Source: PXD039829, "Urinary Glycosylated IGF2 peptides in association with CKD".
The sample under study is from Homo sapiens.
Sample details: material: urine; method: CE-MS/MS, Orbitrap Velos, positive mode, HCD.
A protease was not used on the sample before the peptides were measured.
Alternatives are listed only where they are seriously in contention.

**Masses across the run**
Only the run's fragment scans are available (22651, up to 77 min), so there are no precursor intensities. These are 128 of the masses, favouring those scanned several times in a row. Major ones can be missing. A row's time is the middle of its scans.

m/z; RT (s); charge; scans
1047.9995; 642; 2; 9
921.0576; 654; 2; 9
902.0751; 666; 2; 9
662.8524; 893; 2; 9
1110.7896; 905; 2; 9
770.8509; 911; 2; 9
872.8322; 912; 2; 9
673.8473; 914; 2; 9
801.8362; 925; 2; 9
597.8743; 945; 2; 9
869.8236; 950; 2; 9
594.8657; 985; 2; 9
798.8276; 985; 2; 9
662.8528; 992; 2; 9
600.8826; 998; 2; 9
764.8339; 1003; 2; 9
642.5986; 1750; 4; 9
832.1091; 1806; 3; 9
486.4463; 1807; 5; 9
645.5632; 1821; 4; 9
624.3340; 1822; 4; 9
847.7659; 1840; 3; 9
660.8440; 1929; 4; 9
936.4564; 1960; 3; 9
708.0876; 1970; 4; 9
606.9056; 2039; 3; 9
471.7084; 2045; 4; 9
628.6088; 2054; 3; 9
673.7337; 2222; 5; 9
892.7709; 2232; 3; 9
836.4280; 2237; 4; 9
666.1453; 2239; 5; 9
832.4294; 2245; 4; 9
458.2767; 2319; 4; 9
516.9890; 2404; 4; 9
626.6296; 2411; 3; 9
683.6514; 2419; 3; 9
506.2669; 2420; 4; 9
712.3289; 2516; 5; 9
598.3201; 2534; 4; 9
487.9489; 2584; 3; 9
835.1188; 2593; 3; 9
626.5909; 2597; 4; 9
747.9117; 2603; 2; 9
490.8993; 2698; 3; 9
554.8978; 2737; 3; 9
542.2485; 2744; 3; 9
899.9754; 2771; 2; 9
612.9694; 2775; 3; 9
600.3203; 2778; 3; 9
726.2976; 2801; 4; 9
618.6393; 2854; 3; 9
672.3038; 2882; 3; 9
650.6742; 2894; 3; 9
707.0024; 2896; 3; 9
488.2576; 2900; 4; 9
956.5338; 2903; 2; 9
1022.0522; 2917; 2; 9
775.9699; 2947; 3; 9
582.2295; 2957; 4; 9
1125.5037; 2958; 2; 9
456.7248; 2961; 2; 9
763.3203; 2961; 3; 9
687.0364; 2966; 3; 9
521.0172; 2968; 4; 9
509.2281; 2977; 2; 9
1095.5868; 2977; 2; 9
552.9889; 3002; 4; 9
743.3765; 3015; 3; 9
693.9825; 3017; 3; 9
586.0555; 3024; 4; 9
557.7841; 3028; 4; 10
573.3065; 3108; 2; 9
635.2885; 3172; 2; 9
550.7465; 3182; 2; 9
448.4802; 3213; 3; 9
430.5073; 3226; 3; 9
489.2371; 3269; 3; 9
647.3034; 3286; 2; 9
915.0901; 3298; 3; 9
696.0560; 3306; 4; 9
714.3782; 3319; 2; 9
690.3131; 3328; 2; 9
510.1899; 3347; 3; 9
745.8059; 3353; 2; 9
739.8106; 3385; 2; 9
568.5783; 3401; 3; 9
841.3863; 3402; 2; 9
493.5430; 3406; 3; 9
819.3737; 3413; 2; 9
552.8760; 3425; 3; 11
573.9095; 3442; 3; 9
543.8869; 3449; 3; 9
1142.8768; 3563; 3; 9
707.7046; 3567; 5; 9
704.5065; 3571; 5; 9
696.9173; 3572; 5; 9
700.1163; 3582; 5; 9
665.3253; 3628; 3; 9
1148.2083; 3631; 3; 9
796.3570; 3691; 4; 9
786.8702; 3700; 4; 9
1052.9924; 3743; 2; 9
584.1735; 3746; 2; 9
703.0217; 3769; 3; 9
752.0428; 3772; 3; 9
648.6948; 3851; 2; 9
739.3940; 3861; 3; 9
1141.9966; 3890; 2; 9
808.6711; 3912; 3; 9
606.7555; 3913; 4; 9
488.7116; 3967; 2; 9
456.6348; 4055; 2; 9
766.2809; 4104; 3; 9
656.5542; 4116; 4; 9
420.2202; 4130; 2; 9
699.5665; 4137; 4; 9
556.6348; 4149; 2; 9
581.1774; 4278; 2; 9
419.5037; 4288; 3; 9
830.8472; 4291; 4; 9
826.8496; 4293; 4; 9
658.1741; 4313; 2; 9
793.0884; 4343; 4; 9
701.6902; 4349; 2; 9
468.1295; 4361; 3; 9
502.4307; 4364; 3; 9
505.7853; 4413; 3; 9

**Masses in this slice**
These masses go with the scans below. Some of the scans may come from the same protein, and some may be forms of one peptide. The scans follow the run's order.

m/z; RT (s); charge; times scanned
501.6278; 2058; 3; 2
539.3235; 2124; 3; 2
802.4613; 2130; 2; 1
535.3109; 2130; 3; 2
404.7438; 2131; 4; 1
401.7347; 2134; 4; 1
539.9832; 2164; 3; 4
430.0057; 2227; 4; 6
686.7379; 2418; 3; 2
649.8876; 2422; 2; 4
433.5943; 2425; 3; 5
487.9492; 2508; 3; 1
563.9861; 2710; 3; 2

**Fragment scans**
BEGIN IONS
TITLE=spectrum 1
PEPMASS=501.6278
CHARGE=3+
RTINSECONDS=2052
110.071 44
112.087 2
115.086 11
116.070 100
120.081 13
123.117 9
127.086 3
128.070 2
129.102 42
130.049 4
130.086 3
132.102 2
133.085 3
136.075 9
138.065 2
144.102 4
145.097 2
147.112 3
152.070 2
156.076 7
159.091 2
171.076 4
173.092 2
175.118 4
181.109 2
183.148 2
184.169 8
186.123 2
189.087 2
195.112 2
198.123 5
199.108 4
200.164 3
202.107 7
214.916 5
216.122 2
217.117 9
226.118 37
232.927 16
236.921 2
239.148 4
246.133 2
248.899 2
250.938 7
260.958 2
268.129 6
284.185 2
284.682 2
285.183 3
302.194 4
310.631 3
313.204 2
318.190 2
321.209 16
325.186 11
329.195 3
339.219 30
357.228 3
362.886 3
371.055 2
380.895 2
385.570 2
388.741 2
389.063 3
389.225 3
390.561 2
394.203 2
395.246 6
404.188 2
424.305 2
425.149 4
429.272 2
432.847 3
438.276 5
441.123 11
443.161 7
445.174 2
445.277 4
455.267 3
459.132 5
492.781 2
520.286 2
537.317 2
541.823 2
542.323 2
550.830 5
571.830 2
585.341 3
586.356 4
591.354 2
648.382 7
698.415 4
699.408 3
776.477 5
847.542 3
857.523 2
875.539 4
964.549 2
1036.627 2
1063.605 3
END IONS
Proposed peptide: VRYTKKVPQVSTP
How sure: very high
From: Albumin (ALB, P02768)
Marked peaks: 116.070 -> y1 +P, 217.117 -> y2 +T, 520.286 -> b4, 648.382 -> b5 +K, 776.477 -> b6 +K, 388.741 -> b6++, 875.539 -> b7 +V, 438.276 -> b7++, 550.830 -> b9++ +PQ, 199.108 -> y2-H2O, 239.148 -> b2-NH3, 120.081 -> b2-NH3++, 857.523 -> b7-H2O, 429.272 -> b7-H2O++, 541.823 -> b9-H2O++, 542.323 -> b9-NH3++, 591.354 -> b10-H2O++, 847.542 -> a7, 325.186 -> int VPQ, 112.087 -> R-NH3 immonium, 136.075 -> Y immonium

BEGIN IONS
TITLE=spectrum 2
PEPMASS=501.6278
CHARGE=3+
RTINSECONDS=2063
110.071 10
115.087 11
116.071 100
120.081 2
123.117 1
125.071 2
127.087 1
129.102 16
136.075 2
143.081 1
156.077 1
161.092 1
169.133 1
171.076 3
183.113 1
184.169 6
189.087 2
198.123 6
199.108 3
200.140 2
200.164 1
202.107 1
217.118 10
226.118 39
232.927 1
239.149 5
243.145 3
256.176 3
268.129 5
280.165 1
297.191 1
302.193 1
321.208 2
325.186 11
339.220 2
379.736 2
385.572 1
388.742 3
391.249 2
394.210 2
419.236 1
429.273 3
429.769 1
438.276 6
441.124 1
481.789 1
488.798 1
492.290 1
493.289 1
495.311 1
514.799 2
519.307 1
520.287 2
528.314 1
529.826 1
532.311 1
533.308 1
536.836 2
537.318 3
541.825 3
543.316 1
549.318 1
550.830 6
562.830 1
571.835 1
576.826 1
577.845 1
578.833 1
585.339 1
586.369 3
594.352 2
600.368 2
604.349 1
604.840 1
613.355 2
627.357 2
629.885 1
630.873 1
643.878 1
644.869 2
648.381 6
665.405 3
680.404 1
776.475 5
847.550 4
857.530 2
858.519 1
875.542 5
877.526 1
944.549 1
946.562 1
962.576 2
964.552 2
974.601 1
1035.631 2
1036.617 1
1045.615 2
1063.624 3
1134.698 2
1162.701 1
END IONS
Same precursor as scan 1 and at about the same time. Shared peaks include scan 1's b5, b6, b6++, b7, b7++, b9++, y1 and y2.
Proposed peptide: VRYTKKVPQVSTP
How sure: very high
From: Albumin (ALB, P02768)
Marked peaks: 116.071 -> y1 +P, 217.118 -> y2 +T, 256.176 -> b2 +VR, 419.236 -> b3 +Y, 520.287 -> b4 +T, 648.381 -> b5 +K, 776.475 -> b6 +K, 388.742 -> b6++, 875.542 -> b7 +V, 438.276 -> b7++, 550.830 -> b9++ +PQ, 600.368 -> b10++ +V, 643.878 -> b11++ +S, 199.108 -> y2-H2O, 239.149 -> b2-NH3, 120.081 -> b2-NH3++, 379.736 -> b6-H2O++, 857.530 -> b7-H2O, 858.519 -> b7-NH3, 429.273 -> b7-H2O++, 541.825 -> b9-H2O++, 492.290 -> a4, 847.550 -> a7, 161.092 -> int ST-CO, 171.076 -> int ST-H2O, 189.087 -> int ST, 198.123 -> int PQ-CO, 226.118 -> int PQ, 325.186 -> int VPQ, 136.075 -> Y immonium

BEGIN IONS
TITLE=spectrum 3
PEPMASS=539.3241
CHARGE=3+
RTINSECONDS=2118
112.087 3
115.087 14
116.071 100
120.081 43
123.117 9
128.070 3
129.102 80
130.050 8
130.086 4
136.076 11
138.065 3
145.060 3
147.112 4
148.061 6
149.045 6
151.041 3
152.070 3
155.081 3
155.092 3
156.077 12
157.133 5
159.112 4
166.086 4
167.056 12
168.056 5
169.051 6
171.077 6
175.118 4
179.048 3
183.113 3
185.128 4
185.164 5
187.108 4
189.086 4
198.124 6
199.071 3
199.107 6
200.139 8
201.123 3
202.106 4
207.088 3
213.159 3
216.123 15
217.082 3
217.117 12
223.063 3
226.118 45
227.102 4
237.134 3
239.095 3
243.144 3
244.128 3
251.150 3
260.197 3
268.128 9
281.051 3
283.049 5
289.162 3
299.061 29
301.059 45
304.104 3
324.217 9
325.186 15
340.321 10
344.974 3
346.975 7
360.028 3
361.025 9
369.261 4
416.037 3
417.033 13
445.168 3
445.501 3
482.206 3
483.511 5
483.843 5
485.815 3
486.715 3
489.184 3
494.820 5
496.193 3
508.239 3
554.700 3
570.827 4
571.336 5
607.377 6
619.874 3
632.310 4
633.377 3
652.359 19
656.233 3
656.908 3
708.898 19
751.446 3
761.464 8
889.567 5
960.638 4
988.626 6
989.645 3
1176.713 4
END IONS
Compared with scan 1, this peptide measures about 113.09 Da heavier. Shared peaks include scan 1's y1 and y2. Moved by the same mass, divided by the ion's charge: that scan's b4 to 633.377 (b5 here), b5 to 761.464 (b6 here), b6 to 889.567 (b7 here), b7 to 988.626 (b8 here), b7++ to 494.820 (b8++ here).
Proposed peptide: LVRYTKKVPQVSTP
How sure: very high
From: Albumin (ALB, P02768)
Marked peaks: 116.071 -> y1 +P, 217.117 -> y2 +T, 213.159 -> b2 +LV, 369.261 -> b3 +R, 633.377 -> b5 +YT, 761.464 -> b6 +K, 889.567 -> b7 +K, 988.626 -> b8 +V, 494.820 -> b8++, 607.377 -> b10++ +PQ, 656.908 -> b11++ +V, 199.107 -> y2-H2O, 485.815 -> b8-H2O++, 185.164 -> a2, 960.638 -> a8, 325.186 -> int VPQ, 112.087 -> R-NH3 immonium, 136.076 -> Y immonium

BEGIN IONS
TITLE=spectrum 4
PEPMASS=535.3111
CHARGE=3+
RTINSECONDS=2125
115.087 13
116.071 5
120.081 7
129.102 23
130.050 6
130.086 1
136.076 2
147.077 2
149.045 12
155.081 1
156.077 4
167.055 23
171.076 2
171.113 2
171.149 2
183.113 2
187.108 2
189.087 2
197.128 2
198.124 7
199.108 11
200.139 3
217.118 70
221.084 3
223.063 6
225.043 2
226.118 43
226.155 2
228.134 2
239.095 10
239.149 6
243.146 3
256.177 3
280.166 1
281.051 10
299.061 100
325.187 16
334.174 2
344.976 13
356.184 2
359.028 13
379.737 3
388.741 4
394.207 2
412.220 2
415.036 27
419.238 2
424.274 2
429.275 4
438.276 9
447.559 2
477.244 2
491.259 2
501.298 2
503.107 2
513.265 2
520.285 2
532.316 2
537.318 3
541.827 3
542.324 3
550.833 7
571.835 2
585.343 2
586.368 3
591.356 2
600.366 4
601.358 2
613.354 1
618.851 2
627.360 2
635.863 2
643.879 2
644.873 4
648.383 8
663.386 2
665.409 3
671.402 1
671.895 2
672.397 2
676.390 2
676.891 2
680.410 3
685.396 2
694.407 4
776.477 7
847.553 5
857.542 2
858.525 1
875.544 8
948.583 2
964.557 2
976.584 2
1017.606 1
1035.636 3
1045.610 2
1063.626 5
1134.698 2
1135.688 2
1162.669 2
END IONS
Against scan 1, the neutral mass is about 101.05 Da heavier. Shared peaks include scan 1's b4, b5, b6, b6++, b7, b7++ and b9++. Moved by the same mass: scan 1's y1 to 217.118 (y2 here).
Proposed peptide: VRYTKKVPQVSTPT
How sure: very high
From: Albumin (ALB, P02768)
Marked peaks: 217.118 -> y2 +PT, 256.177 -> b2 +VR, 419.238 -> b3 +Y, 520.285 -> b4 +T, 648.383 -> b5 +K, 776.477 -> b6 +K, 388.741 -> b6++, 875.544 -> b7 +V, 438.276 -> b7++, 550.833 -> b9++ +PQ, 600.366 -> b10++ +V, 643.879 -> b11++ +S, 694.407 -> b12++ +T, 199.108 -> y2-H2O, 239.149 -> b2-NH3, 120.081 -> b2-NH3++, 379.737 -> b6-H2O++, 857.542 -> b7-H2O, 858.525 -> b7-NH3, 429.275 -> b7-H2O++, 541.827 -> b9-H2O++, 542.324 -> b9-NH3++, 591.356 -> b10-H2O++, 685.396 -> b12-H2O++, 847.553 -> a7, 325.187 -> int VPQ, 412.220 -> int PQVS, 513.265 -> int PQVST, 136.076 -> Y immonium

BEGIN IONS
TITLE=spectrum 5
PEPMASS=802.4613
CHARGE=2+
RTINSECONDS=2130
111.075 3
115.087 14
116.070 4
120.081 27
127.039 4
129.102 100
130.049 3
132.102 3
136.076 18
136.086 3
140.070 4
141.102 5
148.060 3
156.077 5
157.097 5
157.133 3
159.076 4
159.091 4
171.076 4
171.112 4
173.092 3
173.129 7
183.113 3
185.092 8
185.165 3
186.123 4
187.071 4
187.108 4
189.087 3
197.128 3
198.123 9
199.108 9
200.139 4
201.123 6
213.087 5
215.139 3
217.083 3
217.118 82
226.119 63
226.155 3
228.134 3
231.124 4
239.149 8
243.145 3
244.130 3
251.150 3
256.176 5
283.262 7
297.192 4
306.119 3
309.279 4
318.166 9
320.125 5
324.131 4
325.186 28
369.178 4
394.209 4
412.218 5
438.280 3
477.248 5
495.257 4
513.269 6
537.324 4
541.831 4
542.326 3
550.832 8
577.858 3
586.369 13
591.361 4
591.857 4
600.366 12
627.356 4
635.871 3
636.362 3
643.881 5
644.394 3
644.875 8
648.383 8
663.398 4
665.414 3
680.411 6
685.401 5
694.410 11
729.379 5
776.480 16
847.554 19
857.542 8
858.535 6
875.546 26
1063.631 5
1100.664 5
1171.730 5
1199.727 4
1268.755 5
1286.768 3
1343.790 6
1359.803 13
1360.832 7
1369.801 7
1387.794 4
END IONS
The same neutral mass as scan 4, at another charge and at about the same time. Shared peaks include scan 4's b6, b7, b7++, b9++, b10++, b11++, b12++ and y2.
Proposed peptide: VRYTKKVPQVSTPT
How sure: very high
From: Albumin (ALB, P02768)
Marked peaks: 217.118 -> y2 +PT, 318.166 -> y3 +T, 729.379 -> y7, 256.176 -> b2 +VR, 648.383 -> b5 +YTK, 776.480 -> b6 +K, 875.546 -> b7 +V, 438.280 -> b7++, 1100.664 -> b9 +PQ, 550.832 -> b9++, 1199.727 -> b10 +V, 600.366 -> b10++, 1286.768 -> b11 +S, 643.881 -> b11++, 1387.794 -> b12 +T, 694.410 -> b12++, 199.108 -> y2-H2O, 239.149 -> b2-NH3, 857.542 -> b7-H2O, 541.831 -> b9-H2O++, 542.326 -> b9-NH3++, 591.361 -> b10-H2O++, 591.857 -> b10-NH3++, 1268.755 -> b11-H2O, 1369.801 -> b12-H2O, 685.401 -> b12-H2O++, 847.554 -> a7, 1171.730 -> a10, 1359.803 -> a12, 325.186 -> int VPQ, 412.218 -> int PQVS, 513.269 -> int PQVST, 136.076 -> Y immonium

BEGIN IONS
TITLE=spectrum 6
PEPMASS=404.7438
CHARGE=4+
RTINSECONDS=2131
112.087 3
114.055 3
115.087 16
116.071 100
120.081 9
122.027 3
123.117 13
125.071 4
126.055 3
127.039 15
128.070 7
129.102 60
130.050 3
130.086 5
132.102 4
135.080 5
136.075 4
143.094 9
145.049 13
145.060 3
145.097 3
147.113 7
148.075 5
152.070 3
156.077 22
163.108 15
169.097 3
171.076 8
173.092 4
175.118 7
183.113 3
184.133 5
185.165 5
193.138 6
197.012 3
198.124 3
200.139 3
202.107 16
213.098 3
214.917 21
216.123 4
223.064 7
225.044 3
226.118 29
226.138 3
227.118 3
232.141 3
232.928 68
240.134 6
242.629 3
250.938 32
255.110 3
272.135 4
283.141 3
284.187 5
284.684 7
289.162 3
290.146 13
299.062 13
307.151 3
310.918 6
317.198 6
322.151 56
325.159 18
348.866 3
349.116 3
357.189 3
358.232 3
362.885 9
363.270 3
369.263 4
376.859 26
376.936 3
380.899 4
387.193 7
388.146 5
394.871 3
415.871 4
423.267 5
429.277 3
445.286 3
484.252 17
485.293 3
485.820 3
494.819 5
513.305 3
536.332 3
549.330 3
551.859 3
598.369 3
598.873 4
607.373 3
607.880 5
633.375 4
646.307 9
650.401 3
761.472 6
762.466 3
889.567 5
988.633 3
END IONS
Same neutral mass as scan 3, at another charge and at about the same time. Recurring here: scan 3's b3, b5, b6, b7, b8, b8++, b10++ and y1.
Proposed peptide: LVRYTKKVPQVSTP
How sure: very high
From: Albumin (ALB, P02768)
Marked peaks: 116.071 -> y1 +P, 369.263 -> b3 +LVR, 633.375 -> b5 +YT, 761.472 -> b6 +K, 889.567 -> b7 +K, 445.286 -> b7++, 988.633 -> b8 +V, 494.819 -> b8++, 607.373 -> b10++ +PQ, 485.820 -> b8-H2O++, 598.369 -> b10-H2O++, 185.165 -> a2, 112.087 -> R-NH3 immonium, 136.075 -> Y immonium, 598.873 -> b10-H2O++ iso1

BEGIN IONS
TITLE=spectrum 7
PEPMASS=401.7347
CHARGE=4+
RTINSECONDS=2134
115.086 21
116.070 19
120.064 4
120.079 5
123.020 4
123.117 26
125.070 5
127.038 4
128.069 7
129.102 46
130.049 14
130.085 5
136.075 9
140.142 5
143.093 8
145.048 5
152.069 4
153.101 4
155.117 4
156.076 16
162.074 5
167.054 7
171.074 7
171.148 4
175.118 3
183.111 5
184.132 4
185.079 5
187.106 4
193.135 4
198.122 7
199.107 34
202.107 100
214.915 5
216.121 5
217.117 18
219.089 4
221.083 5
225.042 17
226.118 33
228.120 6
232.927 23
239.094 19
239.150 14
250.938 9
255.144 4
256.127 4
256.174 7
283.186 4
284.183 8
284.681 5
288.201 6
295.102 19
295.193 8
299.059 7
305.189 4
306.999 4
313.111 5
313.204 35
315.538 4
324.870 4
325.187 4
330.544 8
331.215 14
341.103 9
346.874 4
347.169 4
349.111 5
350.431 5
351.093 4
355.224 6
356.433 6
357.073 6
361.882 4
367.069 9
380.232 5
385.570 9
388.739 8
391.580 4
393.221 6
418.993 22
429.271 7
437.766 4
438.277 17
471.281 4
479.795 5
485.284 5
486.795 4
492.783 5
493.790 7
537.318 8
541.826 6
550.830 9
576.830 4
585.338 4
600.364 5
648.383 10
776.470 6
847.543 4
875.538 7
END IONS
Same neutral mass as scan 5, at another charge and at about the same time. The peaks in common include scan 5's b2, b5, b6, b7, b7++, b9++, b10++ and y2.
Proposed peptide: VRYTKKVPQVSTPT
How sure: very high
From: Albumin (ALB, P02768)
Marked peaks: 120.064 -> y1 +T, 217.117 -> y2 +P, 256.174 -> b2 +VR, 648.383 -> b5 +YTK, 776.470 -> b6 +K, 388.739 -> b6++, 875.538 -> b7 +V, 438.277 -> b7++, 486.795 -> b8++ +P, 324.870 -> b8+++, 550.830 -> b9++ +Q, 600.364 -> b10++ +V, 199.107 -> y2-H2O, 239.150 -> b2-NH3, 120.079 -> b2-NH3++, 380.232 -> b6-NH3++, 429.271 -> b7-H2O++, 541.826 -> b9-H2O++, 847.543 -> a7, 136.075 -> Y immonium

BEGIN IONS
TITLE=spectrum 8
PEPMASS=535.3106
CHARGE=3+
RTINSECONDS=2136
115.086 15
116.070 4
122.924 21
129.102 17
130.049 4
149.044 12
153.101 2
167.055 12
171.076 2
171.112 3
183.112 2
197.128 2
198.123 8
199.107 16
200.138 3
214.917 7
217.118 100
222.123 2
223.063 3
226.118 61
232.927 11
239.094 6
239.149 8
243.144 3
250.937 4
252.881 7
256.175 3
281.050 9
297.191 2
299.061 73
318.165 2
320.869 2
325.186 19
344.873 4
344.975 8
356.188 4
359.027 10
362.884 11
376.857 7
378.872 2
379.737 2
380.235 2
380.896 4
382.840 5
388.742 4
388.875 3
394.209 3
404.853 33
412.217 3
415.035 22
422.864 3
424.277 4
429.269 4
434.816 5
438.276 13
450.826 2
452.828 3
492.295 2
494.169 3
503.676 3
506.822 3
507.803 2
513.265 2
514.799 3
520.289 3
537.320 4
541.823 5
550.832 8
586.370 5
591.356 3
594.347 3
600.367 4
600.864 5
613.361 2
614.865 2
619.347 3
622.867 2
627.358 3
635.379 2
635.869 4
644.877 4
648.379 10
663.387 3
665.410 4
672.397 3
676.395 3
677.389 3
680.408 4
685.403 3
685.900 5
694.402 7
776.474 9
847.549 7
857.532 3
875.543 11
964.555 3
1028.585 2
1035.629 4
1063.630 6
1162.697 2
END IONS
The same neutral mass as scan 7, at another charge and at about the same time. The peaks in common include scan 7's b5, b6, b6++, b7, b7++, b9++, b10++ and y2.
Proposed peptide: VRYTKKVPQVSTPT
How sure: very high
From: Albumin (ALB, P02768)
Marked peaks: 217.118 -> y2 +PT, 318.165 -> y3 +T, 256.175 -> b2 +VR, 520.289 -> b4 +YT, 648.379 -> b5 +K, 776.474 -> b6 +K, 388.742 -> b6++, 875.543 -> b7 +V, 438.276 -> b7++, 550.832 -> b9++ +PQ, 600.367 -> b10++ +V, 694.402 -> b12++ +ST, 199.107 -> y2-H2O, 239.149 -> b2-NH3, 379.737 -> b6-H2O++, 857.532 -> b7-H2O, 429.269 -> b7-H2O++, 541.823 -> b9-H2O++, 591.356 -> b10-H2O++, 685.403 -> b12-H2O++, 685.900 -> b12-NH3++, 492.295 -> a4, 847.549 -> a7, 325.186 -> int VPQ, 412.217 -> int PQVS, 513.265 -> int PQVST, 600.864 -> b10++ iso1

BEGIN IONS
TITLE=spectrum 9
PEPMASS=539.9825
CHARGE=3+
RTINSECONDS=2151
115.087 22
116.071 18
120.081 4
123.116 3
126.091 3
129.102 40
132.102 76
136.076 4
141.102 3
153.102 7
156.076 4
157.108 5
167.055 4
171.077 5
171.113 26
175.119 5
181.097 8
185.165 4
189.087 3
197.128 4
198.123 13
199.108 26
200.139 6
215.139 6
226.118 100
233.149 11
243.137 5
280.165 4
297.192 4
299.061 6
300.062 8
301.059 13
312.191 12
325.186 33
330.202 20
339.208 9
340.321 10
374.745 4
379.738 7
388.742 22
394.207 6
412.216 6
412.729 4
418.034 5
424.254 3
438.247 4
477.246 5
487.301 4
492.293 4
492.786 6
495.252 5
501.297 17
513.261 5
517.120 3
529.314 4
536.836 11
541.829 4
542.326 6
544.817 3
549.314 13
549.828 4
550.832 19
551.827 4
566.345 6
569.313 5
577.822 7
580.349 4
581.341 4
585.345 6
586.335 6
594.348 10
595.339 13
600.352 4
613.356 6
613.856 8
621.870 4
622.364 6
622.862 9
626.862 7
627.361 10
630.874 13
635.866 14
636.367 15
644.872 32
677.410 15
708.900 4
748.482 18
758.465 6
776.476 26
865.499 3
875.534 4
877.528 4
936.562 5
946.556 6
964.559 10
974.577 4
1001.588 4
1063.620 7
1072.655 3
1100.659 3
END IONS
Proposed peptide: RYTKKVPQVSTPTL
How sure: very high
From: Albumin (ALB, P02768)
Marked peaks: 132.102 -> y1 +L, 233.149 -> y2 +T, 330.202 -> y3 +P, 549.314 -> b4, 677.410 -> b5 +K, 339.208 -> b5++, 776.476 -> b6 +V, 388.742 -> b6++, 1001.588 -> b8 +PQ, 501.297 -> b8++, 1100.659 -> b9 +V, 550.832 -> b9++, 594.348 -> b10++ +S, 644.872 -> b11++ +T, 215.139 -> y2-H2O, 312.191 -> y3-H2O, 758.465 -> b6-H2O, 379.738 -> b6-H2O++, 492.293 -> b8-H2O++, 492.786 -> b8-NH3++, 541.829 -> b9-H2O++, 585.345 -> b10-H2O++, 635.866 -> b11-H2O++, 748.482 -> a6, 1072.655 -> a9, 325.186 -> int VPQ, 412.216 -> int PQVS, 424.254 -> int VPQV, 136.076 -> Y immonium, 542.326 -> b9-H2O++ iso1, 636.367 -> b11-H2O++ iso1

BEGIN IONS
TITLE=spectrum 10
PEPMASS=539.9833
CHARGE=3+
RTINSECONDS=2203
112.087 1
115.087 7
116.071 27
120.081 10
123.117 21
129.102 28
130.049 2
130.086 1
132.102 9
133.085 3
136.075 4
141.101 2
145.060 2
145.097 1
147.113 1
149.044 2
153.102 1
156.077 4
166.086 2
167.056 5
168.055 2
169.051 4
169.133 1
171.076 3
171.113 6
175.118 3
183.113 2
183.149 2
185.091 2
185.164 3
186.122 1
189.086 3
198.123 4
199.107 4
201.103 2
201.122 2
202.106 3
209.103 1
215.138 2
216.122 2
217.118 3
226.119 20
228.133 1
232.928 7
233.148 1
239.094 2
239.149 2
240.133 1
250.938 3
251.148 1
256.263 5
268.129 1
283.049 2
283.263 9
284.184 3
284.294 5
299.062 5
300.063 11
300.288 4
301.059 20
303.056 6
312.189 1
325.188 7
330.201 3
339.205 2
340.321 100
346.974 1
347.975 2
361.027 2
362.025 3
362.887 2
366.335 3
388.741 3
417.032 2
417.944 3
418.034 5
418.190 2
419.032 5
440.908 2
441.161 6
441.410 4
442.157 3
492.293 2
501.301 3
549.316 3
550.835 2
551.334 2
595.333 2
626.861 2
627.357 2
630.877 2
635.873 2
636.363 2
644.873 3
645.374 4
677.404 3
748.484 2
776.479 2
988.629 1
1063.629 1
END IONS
Same precursor as scan 9. Recurring here: that scan's b6, b6++, b8++, b9++, b11++, y1, y2 and y3.
Proposed peptide: RYTKKVPQVSTPTL
How sure: high
From: Albumin (ALB, P02768)
Marked peaks: 132.102 -> y1 +L, 233.148 -> y2 +T, 330.201 -> y3 +P, 549.316 -> b4, 677.404 -> b5 +K, 339.205 -> b5++, 776.479 -> b6 +V, 388.741 -> b6++, 501.301 -> b8++ +PQ, 550.835 -> b9++ +V, 644.873 -> b11++ +ST, 215.138 -> y2-H2O, 312.189 -> y3-H2O, 202.106 -> b3-H2O++, 492.293 -> b8-H2O++, 635.873 -> b11-H2O++, 636.363 -> b11-NH3++, 748.484 -> a6, 112.087 -> R-NH3 immonium, 136.075 -> Y immonium, 551.334 -> b9++ iso1, 645.374 -> b11++ iso1

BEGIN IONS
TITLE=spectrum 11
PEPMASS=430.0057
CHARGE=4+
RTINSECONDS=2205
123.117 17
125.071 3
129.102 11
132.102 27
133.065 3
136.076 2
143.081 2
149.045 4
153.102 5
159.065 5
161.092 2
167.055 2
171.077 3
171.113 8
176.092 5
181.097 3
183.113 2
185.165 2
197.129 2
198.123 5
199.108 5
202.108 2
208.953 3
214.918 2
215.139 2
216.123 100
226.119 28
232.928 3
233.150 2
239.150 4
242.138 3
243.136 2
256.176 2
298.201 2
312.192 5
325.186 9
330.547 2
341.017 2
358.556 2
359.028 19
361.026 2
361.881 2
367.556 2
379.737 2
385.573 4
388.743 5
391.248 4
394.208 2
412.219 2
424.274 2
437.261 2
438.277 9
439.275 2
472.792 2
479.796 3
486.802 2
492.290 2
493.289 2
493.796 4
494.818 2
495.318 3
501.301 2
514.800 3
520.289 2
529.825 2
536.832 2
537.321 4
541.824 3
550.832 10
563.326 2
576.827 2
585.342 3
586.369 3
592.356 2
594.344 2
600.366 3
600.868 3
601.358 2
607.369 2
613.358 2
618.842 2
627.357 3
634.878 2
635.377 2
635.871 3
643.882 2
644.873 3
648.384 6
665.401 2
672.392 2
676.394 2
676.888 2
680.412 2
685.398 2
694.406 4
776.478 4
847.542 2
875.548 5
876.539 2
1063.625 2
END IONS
Compared with scan 10, the neutral mass is about 99.07 Da heavier. Shared peaks include scan 10's y1 and y2. Shifted by that mass, divided by the ion's charge: that scan's b4 to 648.384 (b5 here), b5 to 776.478 (b6 here), b5++ to 388.743 (b6++ here), b6 to 875.548 (b7 here), b6++ to 438.277 (b7++ here).
Proposed peptide: VRYTKKVPQVSTPTL
How sure: very high
From: Albumin (ALB, P02768)
Marked peaks: 132.102 -> y1 +L, 233.150 -> y2 +T, 256.176 -> b2 +VR, 520.289 -> b4 +YT, 648.384 -> b5 +K, 776.478 -> b6 +K, 388.743 -> b6++, 875.548 -> b7 +V, 438.277 -> b7++, 486.802 -> b8++ +P, 550.832 -> b9++ +Q, 367.556 -> b9+++, 600.366 -> b10++ +V, 643.882 -> b11++ +S, 694.406 -> b12++ +T, 215.139 -> y2-H2O, 312.192 -> y3-H2O, 239.150 -> b2-NH3, 379.737 -> b6-H2O++, 541.824 -> b9-H2O++, 634.878 -> b11-H2O++, 685.398 -> b12-H2O++, 391.248 -> a3, 492.290 -> a4, 325.186 -> int VPQ, 412.219 -> int PQVS, 136.076 -> Y immonium, 600.868 -> b10++ iso1, 635.377 -> b11-H2O++ iso1

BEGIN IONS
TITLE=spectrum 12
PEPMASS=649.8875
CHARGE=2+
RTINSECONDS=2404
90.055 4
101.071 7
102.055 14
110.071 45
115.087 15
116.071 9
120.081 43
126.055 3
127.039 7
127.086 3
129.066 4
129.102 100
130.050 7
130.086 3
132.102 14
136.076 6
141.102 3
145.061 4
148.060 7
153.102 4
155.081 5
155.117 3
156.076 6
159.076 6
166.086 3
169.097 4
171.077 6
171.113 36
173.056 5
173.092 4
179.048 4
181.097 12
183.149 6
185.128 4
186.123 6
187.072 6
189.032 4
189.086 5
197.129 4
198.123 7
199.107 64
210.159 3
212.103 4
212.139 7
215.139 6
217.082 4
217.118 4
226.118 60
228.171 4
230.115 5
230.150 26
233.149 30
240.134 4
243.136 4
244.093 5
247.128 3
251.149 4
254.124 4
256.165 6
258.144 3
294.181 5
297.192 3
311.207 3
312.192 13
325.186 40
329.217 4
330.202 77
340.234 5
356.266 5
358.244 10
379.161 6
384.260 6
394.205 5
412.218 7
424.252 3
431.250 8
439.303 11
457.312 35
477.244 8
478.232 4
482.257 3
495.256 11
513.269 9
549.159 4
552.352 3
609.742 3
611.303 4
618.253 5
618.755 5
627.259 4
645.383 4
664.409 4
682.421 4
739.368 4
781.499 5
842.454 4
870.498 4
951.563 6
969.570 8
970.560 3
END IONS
Relative to scan 9, this peptide measures about 319.17 Da lighter. The peaks in common include scan 9's y1, y2 and y3. Moved by the same mass: that scan's b4 to 230.150 (b2 here), b5 to 358.244 (b3 here), b6 to 457.312 (b4 here), b8 to 682.421 (b6 here).
Proposed peptide: TKKVPQVSTPTL
How sure: very high
From: Albumin (ALB, P02768)
Marked peaks: 132.102 -> y1 +L, 233.149 -> y2 +T, 330.202 -> y3 +P, 431.250 -> y4 +T, 842.454 -> y8, 230.150 -> b2 +TK, 358.244 -> b3 +K, 457.312 -> b4 +V, 682.421 -> b6 +PQ, 969.570 -> b9 +VST, 215.139 -> y2-H2O, 312.192 -> y3-H2O, 212.139 -> b2-H2O, 340.234 -> b3-H2O, 439.303 -> b4-H2O, 664.409 -> b6-H2O, 951.563 -> b9-H2O, 325.186 -> int VPQ, 356.266 -> int KKV, 412.218 -> int PQVS, 424.252 -> int VPQV, 513.269 -> int PQVST, 101.071 -> Q immonium

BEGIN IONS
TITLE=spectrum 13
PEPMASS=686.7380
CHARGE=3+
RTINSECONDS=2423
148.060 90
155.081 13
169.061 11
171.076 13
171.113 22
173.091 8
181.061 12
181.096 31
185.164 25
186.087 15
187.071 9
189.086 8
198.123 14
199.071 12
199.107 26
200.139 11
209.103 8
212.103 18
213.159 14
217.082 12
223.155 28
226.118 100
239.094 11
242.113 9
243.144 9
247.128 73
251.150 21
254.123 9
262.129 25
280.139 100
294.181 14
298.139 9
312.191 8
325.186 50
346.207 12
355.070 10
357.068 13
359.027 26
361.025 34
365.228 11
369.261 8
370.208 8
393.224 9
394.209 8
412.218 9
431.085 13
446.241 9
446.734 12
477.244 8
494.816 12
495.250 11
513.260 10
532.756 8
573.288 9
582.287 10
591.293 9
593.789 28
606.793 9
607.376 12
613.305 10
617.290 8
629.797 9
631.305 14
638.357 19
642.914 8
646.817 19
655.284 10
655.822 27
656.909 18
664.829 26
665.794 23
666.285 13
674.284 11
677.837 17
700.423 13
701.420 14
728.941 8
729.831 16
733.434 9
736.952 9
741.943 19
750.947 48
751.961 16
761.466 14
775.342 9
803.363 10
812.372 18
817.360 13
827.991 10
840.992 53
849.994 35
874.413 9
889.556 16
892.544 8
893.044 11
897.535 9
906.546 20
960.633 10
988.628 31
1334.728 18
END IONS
Relative to scan 3, this peptide measures about 442.24 Da heavier. Shared peaks include that scan's b2, b3, b6, b7, b8, b8++, b10++ and b11++.
Proposed peptide: LVRYTKKVPQVSTPTLVE
How sure: very high
From: Albumin (ALB, P02768)
Marked peaks: 148.060 -> y1 +E, 247.128 -> y2 +V, 213.159 -> b2 +LV, 369.261 -> b3 +R, 761.466 -> b6 +YTK, 889.556 -> b7 +K, 988.628 -> b8 +V, 494.816 -> b8++, 607.376 -> b10++ +PQ, 656.909 -> b11++ +V, 700.423 -> b12++ +S, 750.947 -> b13++ +T, 849.994 -> b15++ +PT, 906.546 -> b16++ +L, 741.943 -> b13-H2O++, 840.992 -> b15-H2O++, 897.535 -> b16-H2O++, 185.164 -> a2, 960.633 -> a8, 294.181 -> int PTL-H2O, 312.191 -> int PTL, 325.186 -> int VPQ, 412.218 -> int PQVS

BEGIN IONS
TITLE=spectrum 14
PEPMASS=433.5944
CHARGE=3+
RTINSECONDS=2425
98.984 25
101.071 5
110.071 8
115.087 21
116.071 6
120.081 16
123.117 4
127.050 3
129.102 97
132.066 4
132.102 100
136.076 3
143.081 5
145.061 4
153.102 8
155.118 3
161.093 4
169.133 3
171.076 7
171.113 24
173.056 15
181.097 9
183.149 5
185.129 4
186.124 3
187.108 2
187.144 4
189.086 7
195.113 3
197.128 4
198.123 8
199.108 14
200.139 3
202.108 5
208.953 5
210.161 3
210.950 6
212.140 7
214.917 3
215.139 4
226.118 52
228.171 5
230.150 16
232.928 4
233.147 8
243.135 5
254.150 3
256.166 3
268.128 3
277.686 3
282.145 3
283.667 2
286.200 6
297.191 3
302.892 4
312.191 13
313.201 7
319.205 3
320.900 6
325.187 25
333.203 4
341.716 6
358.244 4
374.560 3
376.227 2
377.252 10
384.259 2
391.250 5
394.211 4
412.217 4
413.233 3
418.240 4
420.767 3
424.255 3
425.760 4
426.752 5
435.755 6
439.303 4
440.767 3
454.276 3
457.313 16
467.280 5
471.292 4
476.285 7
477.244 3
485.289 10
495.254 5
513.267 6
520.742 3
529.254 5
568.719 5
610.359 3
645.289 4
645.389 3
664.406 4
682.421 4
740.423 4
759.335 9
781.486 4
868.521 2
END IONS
Same neutral mass as scan 12, in a different charge state and at about the same time. Shared peaks include that scan's b2, b3, b4, b6, y1 and y2.
Proposed peptide: TKKVPQVSTPTL
How sure: very high
From: Albumin (ALB, P02768)
Marked peaks: 132.102 -> y1 +L, 233.147 -> y2 +T, 230.150 -> b2 +TK, 358.244 -> b3 +K, 457.313 -> b4 +V, 277.686 -> b5++ +P, 682.421 -> b6 +Q, 341.716 -> b6++, 781.486 -> b7 +V, 391.250 -> b7++, 868.521 -> b8 +S, 485.289 -> b9++ +T, 215.139 -> y2-H2O, 312.191 -> y3-H2O, 212.140 -> b2-H2O, 171.113 -> b3-NH3++, 439.303 -> b4-H2O, 664.406 -> b6-H2O, 333.203 -> b6-NH3++, 425.760 -> b8-H2O++, 476.285 -> b9-H2O++, 325.187 -> int VPQ, 412.217 -> int PQVS, 424.255 -> int VPQV, 513.267 -> int PQVST, 101.071 -> Q immonium

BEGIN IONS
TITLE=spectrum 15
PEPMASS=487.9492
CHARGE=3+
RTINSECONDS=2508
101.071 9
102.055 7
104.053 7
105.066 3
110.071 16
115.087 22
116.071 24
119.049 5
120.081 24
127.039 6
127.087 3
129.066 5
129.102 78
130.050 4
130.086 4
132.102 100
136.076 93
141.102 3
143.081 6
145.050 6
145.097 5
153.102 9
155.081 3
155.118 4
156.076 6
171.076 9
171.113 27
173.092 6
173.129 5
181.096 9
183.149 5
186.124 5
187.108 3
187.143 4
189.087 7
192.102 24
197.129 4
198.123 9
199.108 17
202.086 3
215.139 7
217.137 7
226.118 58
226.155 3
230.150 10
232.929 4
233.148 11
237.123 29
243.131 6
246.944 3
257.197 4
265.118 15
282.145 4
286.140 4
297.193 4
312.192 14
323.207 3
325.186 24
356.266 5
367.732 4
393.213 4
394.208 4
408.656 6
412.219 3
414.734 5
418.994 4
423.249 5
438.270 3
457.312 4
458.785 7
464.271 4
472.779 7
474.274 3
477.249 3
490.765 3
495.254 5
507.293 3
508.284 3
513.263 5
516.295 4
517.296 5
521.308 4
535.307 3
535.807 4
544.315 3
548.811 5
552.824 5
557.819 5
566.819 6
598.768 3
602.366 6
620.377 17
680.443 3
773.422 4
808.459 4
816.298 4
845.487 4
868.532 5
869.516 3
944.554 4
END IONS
Against scan 9, this peptide measures about 156.10 Da lighter. Recurring here: that scan's y1 and y2. Moved by the same mass, divided by the ion's charge: scan 9's b4 to 393.213 (b3 here), b5 to 521.308 (b4 here), b6 to 620.377 (b5 here), b8 to 845.487 (b7 here), b8++ to 423.249 (b7++ here).
Proposed peptide: YTKKVPQVSTPTL
How sure: very high
From: Albumin (ALB, P02768)
Marked peaks: 132.102 -> y1 +L, 233.148 -> y2 +T, 265.118 -> b2 +YT, 393.213 -> b3 +K, 521.308 -> b4 +K, 620.377 -> b5 +V, 845.487 -> b7 +PQ, 423.249 -> b7++, 944.554 -> b8 +V, 472.779 -> b8++, 516.295 -> b9++ +S, 566.819 -> b10++ +T, 215.139 -> y2-H2O, 312.192 -> y3-H2O, 602.366 -> b5-H2O, 414.734 -> b7-NH3++, 464.271 -> b8-NH3++, 507.293 -> b9-H2O++, 557.819 -> b10-H2O++, 237.123 -> a2, 286.140 -> int STP, 325.186 -> int VPQ, 356.266 -> int KKV, 412.219 -> int PQVS, 457.312 -> int TKKV, 513.263 -> int PQVST, 101.071 -> Q immonium, 136.076 -> Y immonium

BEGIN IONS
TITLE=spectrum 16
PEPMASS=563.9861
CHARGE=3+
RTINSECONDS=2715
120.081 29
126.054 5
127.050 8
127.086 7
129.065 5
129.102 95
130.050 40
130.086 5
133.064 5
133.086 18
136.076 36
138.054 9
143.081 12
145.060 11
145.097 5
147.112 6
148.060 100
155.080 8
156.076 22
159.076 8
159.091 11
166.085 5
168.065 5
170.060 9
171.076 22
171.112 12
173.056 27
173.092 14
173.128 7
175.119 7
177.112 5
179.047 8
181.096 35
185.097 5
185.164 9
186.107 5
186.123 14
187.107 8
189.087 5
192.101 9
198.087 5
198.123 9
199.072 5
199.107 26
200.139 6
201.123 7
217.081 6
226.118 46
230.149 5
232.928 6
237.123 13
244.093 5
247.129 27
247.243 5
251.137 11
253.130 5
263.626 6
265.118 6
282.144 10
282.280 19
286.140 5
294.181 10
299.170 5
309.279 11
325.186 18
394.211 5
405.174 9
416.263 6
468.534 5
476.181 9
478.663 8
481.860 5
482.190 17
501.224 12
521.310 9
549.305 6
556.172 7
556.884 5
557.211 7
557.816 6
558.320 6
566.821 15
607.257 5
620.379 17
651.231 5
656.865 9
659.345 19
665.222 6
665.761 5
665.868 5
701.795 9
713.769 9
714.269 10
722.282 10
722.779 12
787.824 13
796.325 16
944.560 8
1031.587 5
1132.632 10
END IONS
Against scan 15, the neutral mass is about 228.11 Da heavier. The peaks in common include that scan's b2, b4, b5, b8 and b10++.
Proposed peptide: YTKKVPQVSTPTLVE
How sure: very high
From: Albumin (ALB, P02768)
Marked peaks: 148.060 -> y1 +E, 247.129 -> y2 +V, 558.320 -> y5 +PTL, 265.118 -> b2 +YT, 521.310 -> b4 +KK, 620.379 -> b5 +V, 944.560 -> b8 +PQV, 1031.587 -> b9 +S, 1132.632 -> b10 +T, 566.821 -> b10++, 665.868 -> b12++ +PT, 130.050 -> y1-H2O, 557.816 -> b10-H2O++, 656.865 -> b12-H2O++, 237.123 -> a2, 286.140 -> int STP, 325.186 -> int VPQ, 136.076 -> Y immonium

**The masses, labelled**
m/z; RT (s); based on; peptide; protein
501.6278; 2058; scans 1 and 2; VRYTKKVPQVSTP; ALB
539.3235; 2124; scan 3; LVRYTKKVPQVSTP; ALB
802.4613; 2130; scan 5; VRYTKKVPQVSTPT; ALB
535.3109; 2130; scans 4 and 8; VRYTKKVPQVSTPT; ALB
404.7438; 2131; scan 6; LVRYTKKVPQVSTP; ALB
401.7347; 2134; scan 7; VRYTKKVPQVSTPT; ALB
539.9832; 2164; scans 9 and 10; RYTKKVPQVSTPTL; ALB
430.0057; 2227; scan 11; VRYTKKVPQVSTPTL; ALB
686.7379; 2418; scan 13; LVRYTKKVPQVSTPTLVE; ALB
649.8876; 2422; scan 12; TKKVPQVSTPTL; ALB
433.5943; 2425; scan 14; TKKVPQVSTPTL; ALB
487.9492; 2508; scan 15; YTKKVPQVSTPTL; ALB
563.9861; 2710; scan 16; YTKKVPQVSTPTLVE; ALB

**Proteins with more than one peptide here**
- Scans 1, 2, 3, 4, 5, 6, 7, 8, 9, 10, 11, 12, 13, 14, 15 and 16: 9 peptides of Albumin (ALB, P02768). These scans cover residues 432-449 of its 609 residues.